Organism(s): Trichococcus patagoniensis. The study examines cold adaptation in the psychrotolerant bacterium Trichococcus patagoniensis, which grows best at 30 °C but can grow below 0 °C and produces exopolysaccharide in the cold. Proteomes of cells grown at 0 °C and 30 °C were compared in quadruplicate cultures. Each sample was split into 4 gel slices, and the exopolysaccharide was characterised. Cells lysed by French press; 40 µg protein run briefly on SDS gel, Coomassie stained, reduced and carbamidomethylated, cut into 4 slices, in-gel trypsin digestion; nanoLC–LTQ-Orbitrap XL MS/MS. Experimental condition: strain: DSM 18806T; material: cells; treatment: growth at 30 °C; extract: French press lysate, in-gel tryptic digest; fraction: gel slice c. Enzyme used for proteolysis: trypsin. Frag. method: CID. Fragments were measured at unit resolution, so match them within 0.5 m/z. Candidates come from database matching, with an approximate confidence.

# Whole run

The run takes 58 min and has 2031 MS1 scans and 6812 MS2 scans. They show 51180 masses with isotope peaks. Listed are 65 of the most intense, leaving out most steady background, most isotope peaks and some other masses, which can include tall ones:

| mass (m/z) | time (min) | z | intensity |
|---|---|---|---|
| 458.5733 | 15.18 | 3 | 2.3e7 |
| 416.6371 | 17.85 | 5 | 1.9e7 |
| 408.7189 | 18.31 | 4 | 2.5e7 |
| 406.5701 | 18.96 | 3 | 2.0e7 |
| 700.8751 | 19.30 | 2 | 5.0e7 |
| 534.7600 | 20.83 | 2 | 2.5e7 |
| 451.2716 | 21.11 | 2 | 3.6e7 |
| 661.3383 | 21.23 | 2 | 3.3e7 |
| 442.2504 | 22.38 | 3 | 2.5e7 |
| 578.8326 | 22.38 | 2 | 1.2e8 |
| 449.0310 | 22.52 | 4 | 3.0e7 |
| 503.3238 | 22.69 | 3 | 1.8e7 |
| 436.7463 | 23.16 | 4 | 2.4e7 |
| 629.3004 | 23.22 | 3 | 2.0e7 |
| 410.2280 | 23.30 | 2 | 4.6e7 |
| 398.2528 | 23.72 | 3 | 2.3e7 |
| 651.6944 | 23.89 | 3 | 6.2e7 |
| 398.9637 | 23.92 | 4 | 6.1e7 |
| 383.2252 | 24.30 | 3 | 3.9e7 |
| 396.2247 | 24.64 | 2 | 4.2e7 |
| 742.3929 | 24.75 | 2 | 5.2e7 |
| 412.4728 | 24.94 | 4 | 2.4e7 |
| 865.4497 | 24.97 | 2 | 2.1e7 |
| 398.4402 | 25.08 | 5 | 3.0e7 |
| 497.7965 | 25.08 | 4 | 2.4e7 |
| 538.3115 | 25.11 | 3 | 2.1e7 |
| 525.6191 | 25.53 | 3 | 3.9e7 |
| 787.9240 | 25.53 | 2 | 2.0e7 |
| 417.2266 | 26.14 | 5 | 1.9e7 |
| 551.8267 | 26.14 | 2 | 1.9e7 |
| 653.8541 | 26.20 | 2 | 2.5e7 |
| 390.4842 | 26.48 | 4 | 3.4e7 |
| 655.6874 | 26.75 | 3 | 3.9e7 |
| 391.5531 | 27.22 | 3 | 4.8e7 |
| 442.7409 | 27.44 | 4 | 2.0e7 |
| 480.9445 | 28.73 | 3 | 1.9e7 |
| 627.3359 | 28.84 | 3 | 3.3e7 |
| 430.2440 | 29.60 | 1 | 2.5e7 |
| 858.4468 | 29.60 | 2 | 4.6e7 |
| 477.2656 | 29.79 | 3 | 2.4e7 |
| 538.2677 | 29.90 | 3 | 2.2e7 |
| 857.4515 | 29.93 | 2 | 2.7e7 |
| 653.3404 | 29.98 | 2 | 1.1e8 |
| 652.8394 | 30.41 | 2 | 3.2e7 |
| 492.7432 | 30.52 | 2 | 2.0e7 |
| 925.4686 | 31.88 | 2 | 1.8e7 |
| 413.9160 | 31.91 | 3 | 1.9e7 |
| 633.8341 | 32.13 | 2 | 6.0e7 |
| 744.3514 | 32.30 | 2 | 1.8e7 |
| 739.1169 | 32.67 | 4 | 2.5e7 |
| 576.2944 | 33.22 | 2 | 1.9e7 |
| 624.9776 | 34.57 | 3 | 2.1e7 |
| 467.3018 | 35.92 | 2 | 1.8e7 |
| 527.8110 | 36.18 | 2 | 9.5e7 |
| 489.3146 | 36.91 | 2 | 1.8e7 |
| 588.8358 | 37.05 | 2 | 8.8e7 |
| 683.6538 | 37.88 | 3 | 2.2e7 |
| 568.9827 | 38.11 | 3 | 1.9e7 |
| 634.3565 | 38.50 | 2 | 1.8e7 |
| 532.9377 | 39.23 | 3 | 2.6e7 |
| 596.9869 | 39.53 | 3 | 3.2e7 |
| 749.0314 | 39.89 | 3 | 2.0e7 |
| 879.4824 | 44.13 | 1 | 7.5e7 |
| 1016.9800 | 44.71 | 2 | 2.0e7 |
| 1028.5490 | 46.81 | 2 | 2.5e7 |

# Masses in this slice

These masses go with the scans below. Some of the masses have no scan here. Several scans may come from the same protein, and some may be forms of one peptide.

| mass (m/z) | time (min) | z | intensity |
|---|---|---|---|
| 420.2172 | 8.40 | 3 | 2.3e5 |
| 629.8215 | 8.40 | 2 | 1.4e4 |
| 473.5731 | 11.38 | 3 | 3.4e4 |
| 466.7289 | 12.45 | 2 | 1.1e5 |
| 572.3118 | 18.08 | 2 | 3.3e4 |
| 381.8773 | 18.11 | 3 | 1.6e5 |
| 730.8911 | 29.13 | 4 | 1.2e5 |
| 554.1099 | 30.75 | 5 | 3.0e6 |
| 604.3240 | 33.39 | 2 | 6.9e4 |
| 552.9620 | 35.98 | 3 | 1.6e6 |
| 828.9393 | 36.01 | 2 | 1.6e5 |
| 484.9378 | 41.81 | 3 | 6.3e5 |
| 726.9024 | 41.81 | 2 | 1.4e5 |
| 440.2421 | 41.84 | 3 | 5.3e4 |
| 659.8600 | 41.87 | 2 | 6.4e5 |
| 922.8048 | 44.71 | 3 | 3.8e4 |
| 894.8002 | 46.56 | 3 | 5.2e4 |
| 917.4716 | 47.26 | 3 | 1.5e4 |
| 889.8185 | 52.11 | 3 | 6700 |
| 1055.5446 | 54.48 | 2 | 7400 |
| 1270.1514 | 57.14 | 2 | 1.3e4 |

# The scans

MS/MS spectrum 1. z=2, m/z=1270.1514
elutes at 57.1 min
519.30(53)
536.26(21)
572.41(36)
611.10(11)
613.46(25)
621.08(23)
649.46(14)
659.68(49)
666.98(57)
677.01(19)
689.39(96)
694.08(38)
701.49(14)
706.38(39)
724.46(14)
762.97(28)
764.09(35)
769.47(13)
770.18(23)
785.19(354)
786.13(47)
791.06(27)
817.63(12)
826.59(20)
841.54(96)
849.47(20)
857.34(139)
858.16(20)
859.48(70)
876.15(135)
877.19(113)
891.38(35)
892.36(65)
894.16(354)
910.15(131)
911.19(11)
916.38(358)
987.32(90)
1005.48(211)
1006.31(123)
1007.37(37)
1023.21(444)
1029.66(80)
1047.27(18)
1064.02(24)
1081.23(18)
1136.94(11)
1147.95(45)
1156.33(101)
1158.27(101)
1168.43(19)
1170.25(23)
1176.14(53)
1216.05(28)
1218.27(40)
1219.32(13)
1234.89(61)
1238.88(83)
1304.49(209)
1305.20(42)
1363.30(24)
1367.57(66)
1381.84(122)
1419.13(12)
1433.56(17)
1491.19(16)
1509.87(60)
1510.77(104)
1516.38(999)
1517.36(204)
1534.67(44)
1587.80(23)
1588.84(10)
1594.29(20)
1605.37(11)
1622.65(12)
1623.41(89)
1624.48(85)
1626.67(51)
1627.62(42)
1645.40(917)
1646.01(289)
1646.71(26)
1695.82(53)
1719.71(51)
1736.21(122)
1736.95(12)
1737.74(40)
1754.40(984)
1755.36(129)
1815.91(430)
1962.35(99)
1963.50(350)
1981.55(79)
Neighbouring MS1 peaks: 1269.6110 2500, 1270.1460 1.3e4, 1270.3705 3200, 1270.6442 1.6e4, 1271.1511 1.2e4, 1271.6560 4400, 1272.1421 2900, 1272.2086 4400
Suggested sequence: INTTFFGIEPDQFLMPEIIEGK - fairly confident
Peak labels: 785.19 y7 | 916.38 y8 +M | 1304.49 y11 +QFL | 1516.38 y13 +PD | 1645.40 y14 +E | 1815.91 y16 +GI | 1156.33 y20 2+ | 894.16 b8 | 1023.21 b9 +E | 1363.30 b12 +PDQ | 1510.77 b13 +F | 1623.41 b14 +L | 1754.40 b15 +M | 1158.27 y10-H2O | 762.97 b7-H2O | 764.09 b7-NH3 | 876.15 b8-H2O | 1005.48 b9-H2O | 1218.27 b11-NH3 | 1737.74 b15-NH3 | 786.13 y7 isotope | 1219.32 b11-NH3 isotope | 1517.36 y13 isotope | 1624.48 b14 isotope | 1755.36 b15 isotope

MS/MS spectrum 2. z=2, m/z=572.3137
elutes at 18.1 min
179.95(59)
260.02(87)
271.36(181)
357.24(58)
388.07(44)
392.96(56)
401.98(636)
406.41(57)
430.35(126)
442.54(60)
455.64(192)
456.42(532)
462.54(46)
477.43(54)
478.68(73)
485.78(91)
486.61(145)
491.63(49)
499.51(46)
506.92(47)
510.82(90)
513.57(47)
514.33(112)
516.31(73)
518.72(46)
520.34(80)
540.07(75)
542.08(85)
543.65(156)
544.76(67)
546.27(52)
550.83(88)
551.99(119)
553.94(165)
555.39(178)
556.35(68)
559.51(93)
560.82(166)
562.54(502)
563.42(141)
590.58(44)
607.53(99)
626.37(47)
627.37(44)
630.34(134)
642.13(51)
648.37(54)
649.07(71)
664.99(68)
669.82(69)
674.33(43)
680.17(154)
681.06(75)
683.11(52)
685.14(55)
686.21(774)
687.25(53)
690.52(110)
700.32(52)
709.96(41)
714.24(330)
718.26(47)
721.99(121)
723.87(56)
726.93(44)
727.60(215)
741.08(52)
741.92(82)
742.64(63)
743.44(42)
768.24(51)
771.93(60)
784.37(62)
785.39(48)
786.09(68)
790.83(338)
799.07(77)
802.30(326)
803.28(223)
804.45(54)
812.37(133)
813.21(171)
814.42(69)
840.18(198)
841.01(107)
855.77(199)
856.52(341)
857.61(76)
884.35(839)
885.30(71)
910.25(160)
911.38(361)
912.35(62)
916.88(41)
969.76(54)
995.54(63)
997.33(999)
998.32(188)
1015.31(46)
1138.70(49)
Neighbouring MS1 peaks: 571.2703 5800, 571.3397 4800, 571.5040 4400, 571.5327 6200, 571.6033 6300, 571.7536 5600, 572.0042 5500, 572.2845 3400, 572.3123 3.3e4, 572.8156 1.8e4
Suggested sequence: MRPEAEVALK - fairly confident
Peak labels: 430.35 y4 | 559.51 y5 +E | 630.34 y6 +A | 856.52 y8 +PE | 514.33 b4 | 714.24 b6 +AE | 813.21 b7 +V | 884.35 b8 +A | 997.33 b9 +L | 995.54 y9-NH3 | 357.24 a3 | 260.02 y2 or a2 | 857.61 y8 isotope | 885.30 b8 isotope | 998.32 b9 isotope

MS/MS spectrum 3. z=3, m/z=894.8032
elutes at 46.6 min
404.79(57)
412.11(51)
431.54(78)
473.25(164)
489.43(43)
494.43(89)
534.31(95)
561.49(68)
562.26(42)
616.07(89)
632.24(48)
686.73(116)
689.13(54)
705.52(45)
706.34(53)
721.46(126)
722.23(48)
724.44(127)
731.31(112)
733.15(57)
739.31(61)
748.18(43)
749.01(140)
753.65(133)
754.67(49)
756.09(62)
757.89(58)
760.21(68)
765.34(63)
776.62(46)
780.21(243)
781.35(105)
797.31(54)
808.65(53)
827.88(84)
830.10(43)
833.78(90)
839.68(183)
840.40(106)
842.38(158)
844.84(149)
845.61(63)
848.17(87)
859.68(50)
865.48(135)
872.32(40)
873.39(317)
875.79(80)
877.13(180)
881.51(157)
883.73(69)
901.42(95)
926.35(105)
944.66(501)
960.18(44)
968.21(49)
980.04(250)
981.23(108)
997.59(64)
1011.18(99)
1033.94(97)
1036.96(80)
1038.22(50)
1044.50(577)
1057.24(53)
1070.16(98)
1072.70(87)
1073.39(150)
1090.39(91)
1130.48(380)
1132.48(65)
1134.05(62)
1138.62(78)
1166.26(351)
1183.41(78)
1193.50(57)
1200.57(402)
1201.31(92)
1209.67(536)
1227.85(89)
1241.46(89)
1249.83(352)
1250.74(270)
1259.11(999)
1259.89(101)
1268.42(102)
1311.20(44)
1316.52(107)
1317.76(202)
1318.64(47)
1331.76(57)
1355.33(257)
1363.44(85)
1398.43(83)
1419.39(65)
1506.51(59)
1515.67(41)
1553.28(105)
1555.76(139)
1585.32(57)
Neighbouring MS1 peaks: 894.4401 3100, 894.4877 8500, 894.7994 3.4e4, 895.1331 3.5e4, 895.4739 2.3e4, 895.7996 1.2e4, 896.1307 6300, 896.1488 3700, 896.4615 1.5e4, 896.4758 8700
Suggested sequence: LKEYIIALGKELSGETAAAETAASVM[Oxidation] - confident
Peak labels: 494.43 y5 | 724.44 y7 +ET | 534.31 b4 | 686.73 b12 2+ | 873.39 b16 2+ | 980.04 b19 2+ +AAA | 1044.50 b20 2+ +E | 1130.48 b22 2+ +TA | 1166.26 b23 2+ +A | 1209.67 b24 2+ +S | 1259.11 b25 2+ +V | 706.34 y7-H2O | 1200.57 b24-H2O 2+ | 944.66 b8 or b18 2+

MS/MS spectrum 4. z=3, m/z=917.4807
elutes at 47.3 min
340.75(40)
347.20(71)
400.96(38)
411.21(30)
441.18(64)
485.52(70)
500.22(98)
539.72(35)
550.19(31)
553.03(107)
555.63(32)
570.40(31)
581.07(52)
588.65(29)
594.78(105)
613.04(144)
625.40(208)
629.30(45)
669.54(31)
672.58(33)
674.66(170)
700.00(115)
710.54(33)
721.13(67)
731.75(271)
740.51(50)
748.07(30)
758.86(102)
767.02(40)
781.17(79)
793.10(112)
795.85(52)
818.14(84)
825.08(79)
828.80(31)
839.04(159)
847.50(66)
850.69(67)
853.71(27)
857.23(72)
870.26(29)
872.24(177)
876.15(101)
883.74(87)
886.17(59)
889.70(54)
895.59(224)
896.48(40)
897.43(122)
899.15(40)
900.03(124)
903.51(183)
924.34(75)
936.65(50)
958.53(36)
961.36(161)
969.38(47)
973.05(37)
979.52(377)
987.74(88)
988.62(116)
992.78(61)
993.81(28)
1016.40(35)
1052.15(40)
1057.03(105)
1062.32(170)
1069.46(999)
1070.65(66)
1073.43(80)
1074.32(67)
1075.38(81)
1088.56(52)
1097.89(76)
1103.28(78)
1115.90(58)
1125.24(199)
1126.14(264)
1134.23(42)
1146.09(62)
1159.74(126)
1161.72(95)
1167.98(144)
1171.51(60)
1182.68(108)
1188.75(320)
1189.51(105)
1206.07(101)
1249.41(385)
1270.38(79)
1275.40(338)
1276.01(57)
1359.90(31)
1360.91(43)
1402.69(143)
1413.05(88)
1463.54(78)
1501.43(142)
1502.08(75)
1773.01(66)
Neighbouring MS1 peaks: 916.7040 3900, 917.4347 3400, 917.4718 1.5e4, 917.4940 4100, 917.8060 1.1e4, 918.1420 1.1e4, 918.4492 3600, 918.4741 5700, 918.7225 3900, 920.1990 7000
Suggested sequence: VTGEIIYQGIDVNVPEVDVFEMRK - confident
Peak labels: 924.34 y7 | 1249.41 y10 +PEV | 625.40 y10 2+ | 674.66 y11 2+ +V | 731.75 y12 2+ +N | 781.17 y13 2+ +V | 839.04 y14 2+ +D | 895.59 y15 2+ +I | 987.74 y17 2+ +QG | 1069.46 y18 2+ +Y | 1126.14 y19 2+ +I | 1182.68 y20 2+ +I | 1275.40 y22 2+ +GE | 500.22 b5 | 613.04 b6 +I | 961.36 b9 +YQG | 1402.69 b13 | 1501.43 b14 +V | 1171.51 b11-H2O

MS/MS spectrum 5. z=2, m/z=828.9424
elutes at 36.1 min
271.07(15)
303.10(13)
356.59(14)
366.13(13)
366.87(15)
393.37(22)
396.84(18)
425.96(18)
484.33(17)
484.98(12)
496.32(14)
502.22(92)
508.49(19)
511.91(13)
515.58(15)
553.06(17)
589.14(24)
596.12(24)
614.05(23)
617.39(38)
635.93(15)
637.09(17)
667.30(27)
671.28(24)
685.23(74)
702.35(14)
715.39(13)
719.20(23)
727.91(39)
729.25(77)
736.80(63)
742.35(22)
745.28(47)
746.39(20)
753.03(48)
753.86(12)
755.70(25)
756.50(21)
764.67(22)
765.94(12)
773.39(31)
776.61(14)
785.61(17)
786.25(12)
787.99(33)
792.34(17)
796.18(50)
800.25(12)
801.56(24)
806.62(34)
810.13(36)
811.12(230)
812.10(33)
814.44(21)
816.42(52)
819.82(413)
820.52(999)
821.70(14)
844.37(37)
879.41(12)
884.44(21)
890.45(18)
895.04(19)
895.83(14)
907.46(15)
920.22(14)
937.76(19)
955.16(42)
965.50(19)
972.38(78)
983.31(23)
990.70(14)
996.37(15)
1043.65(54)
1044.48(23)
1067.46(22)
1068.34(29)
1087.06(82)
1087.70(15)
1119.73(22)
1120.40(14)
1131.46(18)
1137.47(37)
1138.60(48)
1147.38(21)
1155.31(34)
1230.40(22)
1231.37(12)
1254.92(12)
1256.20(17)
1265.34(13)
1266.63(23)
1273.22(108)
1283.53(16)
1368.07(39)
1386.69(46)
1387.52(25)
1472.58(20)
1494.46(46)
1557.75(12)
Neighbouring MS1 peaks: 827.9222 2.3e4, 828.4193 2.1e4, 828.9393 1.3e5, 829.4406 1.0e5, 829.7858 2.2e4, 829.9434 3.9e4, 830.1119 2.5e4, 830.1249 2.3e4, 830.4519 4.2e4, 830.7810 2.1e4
Suggested sequence: QAALWDQVKDQLNK - confident
Peak labels: 502.22 y4 | 745.28 y6 +KD | 844.37 y7 +V | 972.38 y8 +Q | 1386.69 y11 +LWD | 729.25 y12 2+ +A | 685.23 b6 | 667.30 b6-H2O | 796.18 b7-NH3 | 1137.47 b10-H2O | 1138.60 b10-NH3 | 1266.63 b11-NH3 | 884.44 a8 | 819.82 parent-H2O 2+ | 746.39 y6 isotope | 1387.52 y11 isotope

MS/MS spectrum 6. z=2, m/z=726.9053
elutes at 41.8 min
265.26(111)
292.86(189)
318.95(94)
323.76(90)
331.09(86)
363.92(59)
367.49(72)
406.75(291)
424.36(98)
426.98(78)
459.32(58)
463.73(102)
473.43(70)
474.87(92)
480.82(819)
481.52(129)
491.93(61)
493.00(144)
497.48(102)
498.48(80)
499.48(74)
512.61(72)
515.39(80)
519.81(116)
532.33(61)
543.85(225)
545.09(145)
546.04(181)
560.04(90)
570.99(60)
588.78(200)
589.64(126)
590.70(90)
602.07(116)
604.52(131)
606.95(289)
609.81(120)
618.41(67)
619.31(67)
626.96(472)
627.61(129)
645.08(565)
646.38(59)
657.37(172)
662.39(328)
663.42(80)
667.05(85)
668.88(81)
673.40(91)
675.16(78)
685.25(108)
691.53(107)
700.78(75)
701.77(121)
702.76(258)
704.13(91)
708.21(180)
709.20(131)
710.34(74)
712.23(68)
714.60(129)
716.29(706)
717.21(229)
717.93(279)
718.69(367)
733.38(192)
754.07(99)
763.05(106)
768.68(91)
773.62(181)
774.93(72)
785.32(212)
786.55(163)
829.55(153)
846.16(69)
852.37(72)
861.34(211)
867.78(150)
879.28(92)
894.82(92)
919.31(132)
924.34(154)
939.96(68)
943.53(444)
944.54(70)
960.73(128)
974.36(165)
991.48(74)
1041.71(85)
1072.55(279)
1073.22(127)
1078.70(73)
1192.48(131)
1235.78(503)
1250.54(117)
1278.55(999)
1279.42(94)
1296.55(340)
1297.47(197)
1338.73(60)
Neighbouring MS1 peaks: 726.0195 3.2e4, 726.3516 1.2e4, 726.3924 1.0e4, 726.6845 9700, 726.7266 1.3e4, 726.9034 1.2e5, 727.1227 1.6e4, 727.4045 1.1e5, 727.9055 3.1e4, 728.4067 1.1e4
Suggested sequence: SIYENIAFALRR - confident
Peak labels: 331.09 y2 +RR | 515.39 y4 +AL | 662.39 y5 +F | 733.38 y6 +A | 367.49 y6 2+ | 480.82 y8 2+ +NI | 626.96 y10 2+ +YE | 363.92 b3 +SIY | 493.00 b4 +E | 1278.55 b11 | 716.29 y6-NH3 | 1072.55 y9-NH3 | 991.48 b9-H2O | 717.93 parent-H2O 2+ | 718.69 parent-NH3 2+ | 663.42 y5 isotope | 717.21 y6-NH3 isotope | 1279.42 b11 isotope

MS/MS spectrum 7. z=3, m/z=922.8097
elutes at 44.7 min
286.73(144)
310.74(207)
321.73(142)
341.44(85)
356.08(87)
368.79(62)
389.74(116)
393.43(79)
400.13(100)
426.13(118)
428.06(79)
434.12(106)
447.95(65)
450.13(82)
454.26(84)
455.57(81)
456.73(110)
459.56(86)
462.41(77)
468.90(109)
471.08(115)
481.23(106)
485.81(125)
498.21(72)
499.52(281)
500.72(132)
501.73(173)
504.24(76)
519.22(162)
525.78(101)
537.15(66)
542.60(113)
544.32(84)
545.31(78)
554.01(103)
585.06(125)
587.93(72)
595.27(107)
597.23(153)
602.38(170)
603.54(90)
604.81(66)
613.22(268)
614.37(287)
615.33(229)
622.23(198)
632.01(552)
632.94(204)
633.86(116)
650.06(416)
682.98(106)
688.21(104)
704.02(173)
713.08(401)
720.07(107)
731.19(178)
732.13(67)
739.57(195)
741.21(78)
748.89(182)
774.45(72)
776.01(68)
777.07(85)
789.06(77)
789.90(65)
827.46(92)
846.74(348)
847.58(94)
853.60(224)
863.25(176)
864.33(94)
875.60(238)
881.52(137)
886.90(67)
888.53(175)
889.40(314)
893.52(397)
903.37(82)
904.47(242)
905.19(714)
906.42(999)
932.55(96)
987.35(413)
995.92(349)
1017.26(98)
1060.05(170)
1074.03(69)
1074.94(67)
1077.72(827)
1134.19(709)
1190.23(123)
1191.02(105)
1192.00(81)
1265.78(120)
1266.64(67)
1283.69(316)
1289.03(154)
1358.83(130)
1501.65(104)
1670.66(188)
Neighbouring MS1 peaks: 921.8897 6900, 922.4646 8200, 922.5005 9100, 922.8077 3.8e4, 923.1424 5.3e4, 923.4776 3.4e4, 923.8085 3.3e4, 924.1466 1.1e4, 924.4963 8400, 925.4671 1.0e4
Compared with scan 4, this peptide measures about 15.99 Da heavier. Shared peaks include that scan's b6 and b14. Shifted by that mass, divided by the ion's charge: scan 4's y10 to 1265.78, y11 2+ to 682.98, y14 2+ to 846.74, y15 2+ to 903.37, y17 2+ to 995.92.
Suggested sequence: VTGEIIYQGIDVNVPEVDVFEM[Oxidation]RK - confident
Peak labels: 450.13 y3 +M[Oxidation]RK | 585.06 y9 2+ | 1265.78 y10 +P | 682.98 y11 2+ +V | 846.74 y14 2+ +DVN | 903.37 y15 2+ +I | 995.92 y17 2+ +QG | 1077.72 y18 2+ +Y | 1134.19 y19 2+ +I | 1283.69 y22 2+ +GEI | 613.22 b6 | 904.47 b8 +YQ | 1501.65 b14 | 905.19 b17-H2O 2+ | 595.27 b6-H2O or b11 2+ | 1266.64 y10 isotope

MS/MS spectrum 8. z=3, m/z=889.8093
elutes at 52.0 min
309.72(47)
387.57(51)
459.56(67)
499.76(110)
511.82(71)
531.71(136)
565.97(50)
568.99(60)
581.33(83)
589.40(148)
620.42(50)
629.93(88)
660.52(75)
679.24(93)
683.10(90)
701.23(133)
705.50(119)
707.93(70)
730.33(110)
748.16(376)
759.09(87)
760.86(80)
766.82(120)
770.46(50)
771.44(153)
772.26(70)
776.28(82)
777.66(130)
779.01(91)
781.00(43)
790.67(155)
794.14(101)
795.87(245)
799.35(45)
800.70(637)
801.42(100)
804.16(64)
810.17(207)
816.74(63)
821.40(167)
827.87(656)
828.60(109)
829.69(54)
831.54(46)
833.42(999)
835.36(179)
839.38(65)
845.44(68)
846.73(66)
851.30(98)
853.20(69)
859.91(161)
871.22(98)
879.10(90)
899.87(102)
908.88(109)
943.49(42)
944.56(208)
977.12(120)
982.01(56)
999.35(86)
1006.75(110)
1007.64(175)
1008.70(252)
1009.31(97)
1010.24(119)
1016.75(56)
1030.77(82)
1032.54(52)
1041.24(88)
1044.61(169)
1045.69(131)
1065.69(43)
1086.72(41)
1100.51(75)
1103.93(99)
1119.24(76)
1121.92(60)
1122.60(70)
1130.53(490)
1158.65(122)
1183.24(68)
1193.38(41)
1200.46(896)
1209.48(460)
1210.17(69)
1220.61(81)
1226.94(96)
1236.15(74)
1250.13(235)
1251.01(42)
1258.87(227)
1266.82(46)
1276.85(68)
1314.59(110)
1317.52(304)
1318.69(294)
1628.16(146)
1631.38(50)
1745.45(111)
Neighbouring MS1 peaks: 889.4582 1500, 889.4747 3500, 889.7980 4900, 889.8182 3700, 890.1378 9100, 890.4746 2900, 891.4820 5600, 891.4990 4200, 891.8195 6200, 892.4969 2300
Suggested sequence: LKEYIIALGKELSGETAAAETAASVM at M+1 - confident
Peak labels: 833.42 y17 2+ | 831.54 b7 | 1258.87 b11 | 629.93 b11 2+ | 908.88 b17 2+ | 1044.61 b20 2+ +AAE | 1130.53 b22 2+ +TA | 1209.48 b24 2+ +AS | 1250.13 b25-H2O 2+ | 944.56 b8 or b18 2+

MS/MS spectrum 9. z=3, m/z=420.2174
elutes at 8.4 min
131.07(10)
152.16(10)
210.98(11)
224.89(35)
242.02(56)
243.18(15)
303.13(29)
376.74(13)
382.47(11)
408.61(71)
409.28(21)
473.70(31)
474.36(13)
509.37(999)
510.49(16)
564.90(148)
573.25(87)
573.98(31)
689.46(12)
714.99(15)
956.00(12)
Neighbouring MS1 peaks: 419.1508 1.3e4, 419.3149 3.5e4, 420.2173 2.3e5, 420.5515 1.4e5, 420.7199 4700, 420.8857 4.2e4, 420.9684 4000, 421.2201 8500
Suggested sequence: LQAEQAEADKR - confident
Peak labels: 303.13 y2 +KR | 409.28 y7 2+ | 473.70 y8 2+ +E | 509.37 y9 2+ +A | 573.25 y10 2+ +Q | 242.02 b2 +LQ

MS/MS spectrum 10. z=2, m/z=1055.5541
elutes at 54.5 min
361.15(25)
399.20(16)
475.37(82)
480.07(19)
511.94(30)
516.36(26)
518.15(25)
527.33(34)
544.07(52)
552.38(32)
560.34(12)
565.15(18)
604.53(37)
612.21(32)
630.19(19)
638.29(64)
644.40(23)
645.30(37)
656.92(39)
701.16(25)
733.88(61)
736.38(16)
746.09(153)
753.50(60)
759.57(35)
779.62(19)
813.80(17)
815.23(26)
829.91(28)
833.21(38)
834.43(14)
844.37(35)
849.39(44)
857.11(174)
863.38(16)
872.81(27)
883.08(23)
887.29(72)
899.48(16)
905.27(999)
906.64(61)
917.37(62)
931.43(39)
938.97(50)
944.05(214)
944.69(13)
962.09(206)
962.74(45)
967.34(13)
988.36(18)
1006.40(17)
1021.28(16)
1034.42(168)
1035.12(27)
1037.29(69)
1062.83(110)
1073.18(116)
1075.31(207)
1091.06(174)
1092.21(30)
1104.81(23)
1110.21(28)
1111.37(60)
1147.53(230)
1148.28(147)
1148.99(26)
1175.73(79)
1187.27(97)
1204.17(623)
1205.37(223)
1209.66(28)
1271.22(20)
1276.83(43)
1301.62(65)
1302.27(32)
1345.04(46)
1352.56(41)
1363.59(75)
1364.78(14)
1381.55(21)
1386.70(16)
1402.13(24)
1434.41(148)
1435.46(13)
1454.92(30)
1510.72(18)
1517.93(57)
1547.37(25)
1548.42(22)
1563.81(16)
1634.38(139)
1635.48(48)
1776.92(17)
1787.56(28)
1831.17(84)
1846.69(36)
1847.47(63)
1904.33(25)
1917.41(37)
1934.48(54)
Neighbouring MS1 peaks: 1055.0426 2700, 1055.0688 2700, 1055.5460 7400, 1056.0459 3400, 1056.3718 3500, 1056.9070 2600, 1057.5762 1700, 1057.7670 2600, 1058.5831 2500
Suggested sequence: YGIIDIASELEPGLYNVSR at M+1 - confident
Peak labels: 361.15 y3 +VSR | 475.37 y4 +N | 638.29 y5 +Y | 905.27 y8 +PGL | 1034.42 y9 +E | 1147.53 y10 +L | 1363.59 y12 +SE | 1434.41 y13 +A | 746.09 b7 | 833.21 b8 +S | 962.09 b9 +E | 1075.31 b10 +L | 1204.17 b11 +E | 1301.62 b12 +P | 1634.38 b15 +GLY | 887.29 y8-H2O | 544.07 b5-H2O | 815.23 b8-H2O | 1205.37 b11 isotope | 1364.78 y12 isotope | 1435.46 y13 isotope | 1635.48 b15 isotope

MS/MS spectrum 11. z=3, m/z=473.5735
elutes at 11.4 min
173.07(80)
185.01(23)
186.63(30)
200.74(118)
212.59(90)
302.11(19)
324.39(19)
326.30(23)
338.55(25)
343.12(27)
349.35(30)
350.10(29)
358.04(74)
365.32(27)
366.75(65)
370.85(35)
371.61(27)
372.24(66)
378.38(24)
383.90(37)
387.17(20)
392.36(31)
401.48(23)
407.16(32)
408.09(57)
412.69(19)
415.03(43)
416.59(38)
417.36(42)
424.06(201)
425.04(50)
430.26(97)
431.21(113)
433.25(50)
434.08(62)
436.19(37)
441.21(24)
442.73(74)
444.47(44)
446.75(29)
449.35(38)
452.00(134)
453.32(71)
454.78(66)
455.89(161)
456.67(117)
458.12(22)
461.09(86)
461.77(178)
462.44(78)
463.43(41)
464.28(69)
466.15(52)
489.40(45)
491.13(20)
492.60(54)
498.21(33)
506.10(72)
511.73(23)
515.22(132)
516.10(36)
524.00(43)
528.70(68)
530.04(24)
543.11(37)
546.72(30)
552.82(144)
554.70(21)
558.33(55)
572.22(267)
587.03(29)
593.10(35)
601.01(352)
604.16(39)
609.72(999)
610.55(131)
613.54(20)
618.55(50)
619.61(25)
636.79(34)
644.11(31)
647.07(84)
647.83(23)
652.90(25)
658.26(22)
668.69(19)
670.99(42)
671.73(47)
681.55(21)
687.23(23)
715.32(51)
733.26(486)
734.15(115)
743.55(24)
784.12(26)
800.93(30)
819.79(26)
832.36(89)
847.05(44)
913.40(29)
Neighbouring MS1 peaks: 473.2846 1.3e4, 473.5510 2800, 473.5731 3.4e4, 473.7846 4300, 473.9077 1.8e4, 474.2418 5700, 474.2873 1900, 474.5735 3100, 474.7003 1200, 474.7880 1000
Suggested sequence: SLNRM[Oxidation]NDTVPGAK - confident
Peak labels: 372.24 y4 | 572.22 y6 +TV | 552.82 y10 2+ | 609.72 y11 2+ +N | 424.06 b7 2+ | 515.22 b9-H2O 2+ | 173.07 a2 | 601.01 b11 2+ or y11-H2O 2+

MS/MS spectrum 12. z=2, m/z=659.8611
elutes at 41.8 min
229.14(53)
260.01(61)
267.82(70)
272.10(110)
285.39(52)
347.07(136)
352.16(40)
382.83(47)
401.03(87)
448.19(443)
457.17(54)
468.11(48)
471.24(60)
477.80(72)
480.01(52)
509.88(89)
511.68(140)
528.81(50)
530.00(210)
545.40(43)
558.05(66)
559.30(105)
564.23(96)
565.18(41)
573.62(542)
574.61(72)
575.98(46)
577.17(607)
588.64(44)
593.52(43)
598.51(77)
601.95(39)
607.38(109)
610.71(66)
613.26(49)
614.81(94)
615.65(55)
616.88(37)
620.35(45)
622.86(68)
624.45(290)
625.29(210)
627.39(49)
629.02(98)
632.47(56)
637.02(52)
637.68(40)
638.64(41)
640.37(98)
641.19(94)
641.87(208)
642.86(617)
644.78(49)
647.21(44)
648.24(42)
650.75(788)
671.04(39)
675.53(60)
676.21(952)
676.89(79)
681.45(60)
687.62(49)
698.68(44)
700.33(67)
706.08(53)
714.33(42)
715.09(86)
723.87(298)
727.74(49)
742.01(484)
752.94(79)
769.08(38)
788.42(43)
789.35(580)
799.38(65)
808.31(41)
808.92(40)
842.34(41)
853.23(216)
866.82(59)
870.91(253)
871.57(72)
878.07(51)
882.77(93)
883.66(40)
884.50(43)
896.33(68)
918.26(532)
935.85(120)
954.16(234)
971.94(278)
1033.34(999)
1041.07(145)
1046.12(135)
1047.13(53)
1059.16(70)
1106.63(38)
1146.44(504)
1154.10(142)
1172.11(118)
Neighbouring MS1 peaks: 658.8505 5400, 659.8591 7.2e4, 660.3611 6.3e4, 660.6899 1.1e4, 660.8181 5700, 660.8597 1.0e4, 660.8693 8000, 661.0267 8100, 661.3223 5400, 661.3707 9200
Suggested sequence: ATLDEIVETSLK - confident
Peak labels: 260.01 y2 +LK | 347.07 y3 +S | 448.19 y4 +T | 577.17 y5 +E | 676.21 y6 +V | 789.35 y7 +I | 918.26 y8 +E | 1033.34 y9 +D | 1146.44 y10 +L | 573.62 y10 2+ | 624.45 y11 2+ +T | 401.03 b4 | 530.00 b5 +E | 853.23 b8-H2O | 650.75 parent-H2O 2+

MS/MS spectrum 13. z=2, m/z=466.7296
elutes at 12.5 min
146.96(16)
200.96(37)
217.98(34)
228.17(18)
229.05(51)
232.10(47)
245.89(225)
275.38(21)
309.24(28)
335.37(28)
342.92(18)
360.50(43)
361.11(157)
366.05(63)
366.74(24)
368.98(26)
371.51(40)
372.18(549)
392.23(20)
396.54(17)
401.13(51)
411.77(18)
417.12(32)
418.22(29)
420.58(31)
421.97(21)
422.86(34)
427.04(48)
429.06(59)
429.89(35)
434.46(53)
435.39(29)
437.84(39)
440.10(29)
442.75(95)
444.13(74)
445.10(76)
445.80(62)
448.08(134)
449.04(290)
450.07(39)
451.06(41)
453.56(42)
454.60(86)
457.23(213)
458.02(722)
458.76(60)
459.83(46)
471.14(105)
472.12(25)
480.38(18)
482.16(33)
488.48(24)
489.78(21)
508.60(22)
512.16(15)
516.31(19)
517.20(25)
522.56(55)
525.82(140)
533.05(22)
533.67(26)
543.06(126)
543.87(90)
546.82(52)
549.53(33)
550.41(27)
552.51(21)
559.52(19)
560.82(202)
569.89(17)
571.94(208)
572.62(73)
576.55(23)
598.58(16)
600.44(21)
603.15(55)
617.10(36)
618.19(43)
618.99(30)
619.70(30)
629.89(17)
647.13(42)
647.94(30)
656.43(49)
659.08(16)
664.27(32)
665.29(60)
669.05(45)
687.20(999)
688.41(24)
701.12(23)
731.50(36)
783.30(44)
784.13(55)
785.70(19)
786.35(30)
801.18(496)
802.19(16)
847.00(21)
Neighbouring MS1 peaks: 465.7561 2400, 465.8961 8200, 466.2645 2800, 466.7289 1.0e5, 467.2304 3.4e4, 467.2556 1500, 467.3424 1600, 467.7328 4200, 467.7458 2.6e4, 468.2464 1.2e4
Suggested sequence: MNDTVPGAK - confident
Peak labels: 372.18 y4 | 471.14 y5 +V | 571.94 y6 +T | 687.20 y7 +D | 801.18 y8 +N | 245.89 b2 +MN | 361.11 b3 +D | 783.30 y8-H2O | 543.06 b5-H2O | 472.12 y5 isotope | 802.19 y8 isotope

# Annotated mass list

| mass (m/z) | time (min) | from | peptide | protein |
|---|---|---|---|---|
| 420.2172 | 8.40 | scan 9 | LQAEQAEADKR | floA |
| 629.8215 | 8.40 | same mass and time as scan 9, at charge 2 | LQAEQAEADKR | floA |
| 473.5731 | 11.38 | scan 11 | SLNRM[Oxidation]NDTVPGAK | Phosphate ABC transporter ATP-binding protein (PhoT family) (A0A2T5IMF4) |
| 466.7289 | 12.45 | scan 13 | MNDTVPGAK | Phosphate ABC transporter ATP-binding protein (PhoT family) (A0A2T5IMF4) |
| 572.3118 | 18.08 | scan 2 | MRPEAEVALK | Phosphate ABC transporter ATP-binding protein (PhoT family) (A0A2T5IMF4) |
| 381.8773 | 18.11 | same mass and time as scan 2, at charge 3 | MRPEAEVALK | Phosphate ABC transporter ATP-binding protein (PhoT family) (A0A2T5IMF4) |
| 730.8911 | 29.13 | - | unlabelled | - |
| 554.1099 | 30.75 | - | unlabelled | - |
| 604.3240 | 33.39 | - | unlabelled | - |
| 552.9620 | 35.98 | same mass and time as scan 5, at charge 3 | QAALWDQVKDQLNK | Phosphate ABC transporter ATP-binding protein (PhoT family) (A0A2T5IMF4) |
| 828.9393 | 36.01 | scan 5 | QAALWDQVKDQLNK | Phosphate ABC transporter ATP-binding protein (PhoT family) (A0A2T5IMF4) |
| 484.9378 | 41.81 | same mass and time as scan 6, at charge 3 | SIYENIAFALRR | Phosphate ABC transporter ATP-binding protein (PhoT family) (A0A2T5IMF4) |
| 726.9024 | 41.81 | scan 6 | SIYENIAFALRR | Phosphate ABC transporter ATP-binding protein (PhoT family) (A0A2T5IMF4) |
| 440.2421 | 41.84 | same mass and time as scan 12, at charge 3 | ATLDEIVETSLK | Phosphate ABC transporter ATP-binding protein (PhoT family) (A0A2T5IMF4) |
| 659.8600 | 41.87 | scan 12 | ATLDEIVETSLK | Phosphate ABC transporter ATP-binding protein (PhoT family) (A0A2T5IMF4) |
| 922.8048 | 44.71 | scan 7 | VTGEIIYQGIDVNVPEVDVFEM[Oxidation]RK | Phosphate ABC transporter ATP-binding protein (PhoT family) (A0A2T5IMF4) |
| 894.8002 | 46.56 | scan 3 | LKEYIIALGKELSGETAAAETAASVM[Oxidation] | UTP--glucose-1-phosphate uridylyltransferase (A0A2T5IQ49) |
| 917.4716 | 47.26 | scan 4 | VTGEIIYQGIDVNVPEVDVFEMRK | Phosphate ABC transporter ATP-binding protein (PhoT family) (A0A2T5IMF4) |
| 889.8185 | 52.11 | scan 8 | LKEYIIALGKELSGETAAAETAASVM at M+1 | UTP--glucose-1-phosphate uridylyltransferase (A0A2T5IQ49) |
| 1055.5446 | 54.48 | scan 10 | YGIIDIASELEPGLYNVSR at M+1 | UTP--glucose-1-phosphate uridylyltransferase (A0A2T5IQ49) |
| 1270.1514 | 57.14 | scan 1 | INTTFFGIEPDQFLMPEIIEGK | Putative hemin transport system permease protein HrtB (A0A2T5ILE9) |

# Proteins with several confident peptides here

- Scans 2, 4, 5, 6, 7, 11, 12 and 13: 7 peptides of Phosphate ABC transporter ATP-binding protein (PhoT family) (C8U37_106145, A0A2T5IMF4). These scans cover residues 14-23, 66-102, 117-128 and 135-160 of its 268 residues.
- Scans 3, 8 and 10: 2 peptides of UTP--glucose-1-phosphate uridylyltransferase (C8U37_10254, A0A2T5IQ49). These scans cover residues 169-187 and 279-304 of its 304 residues.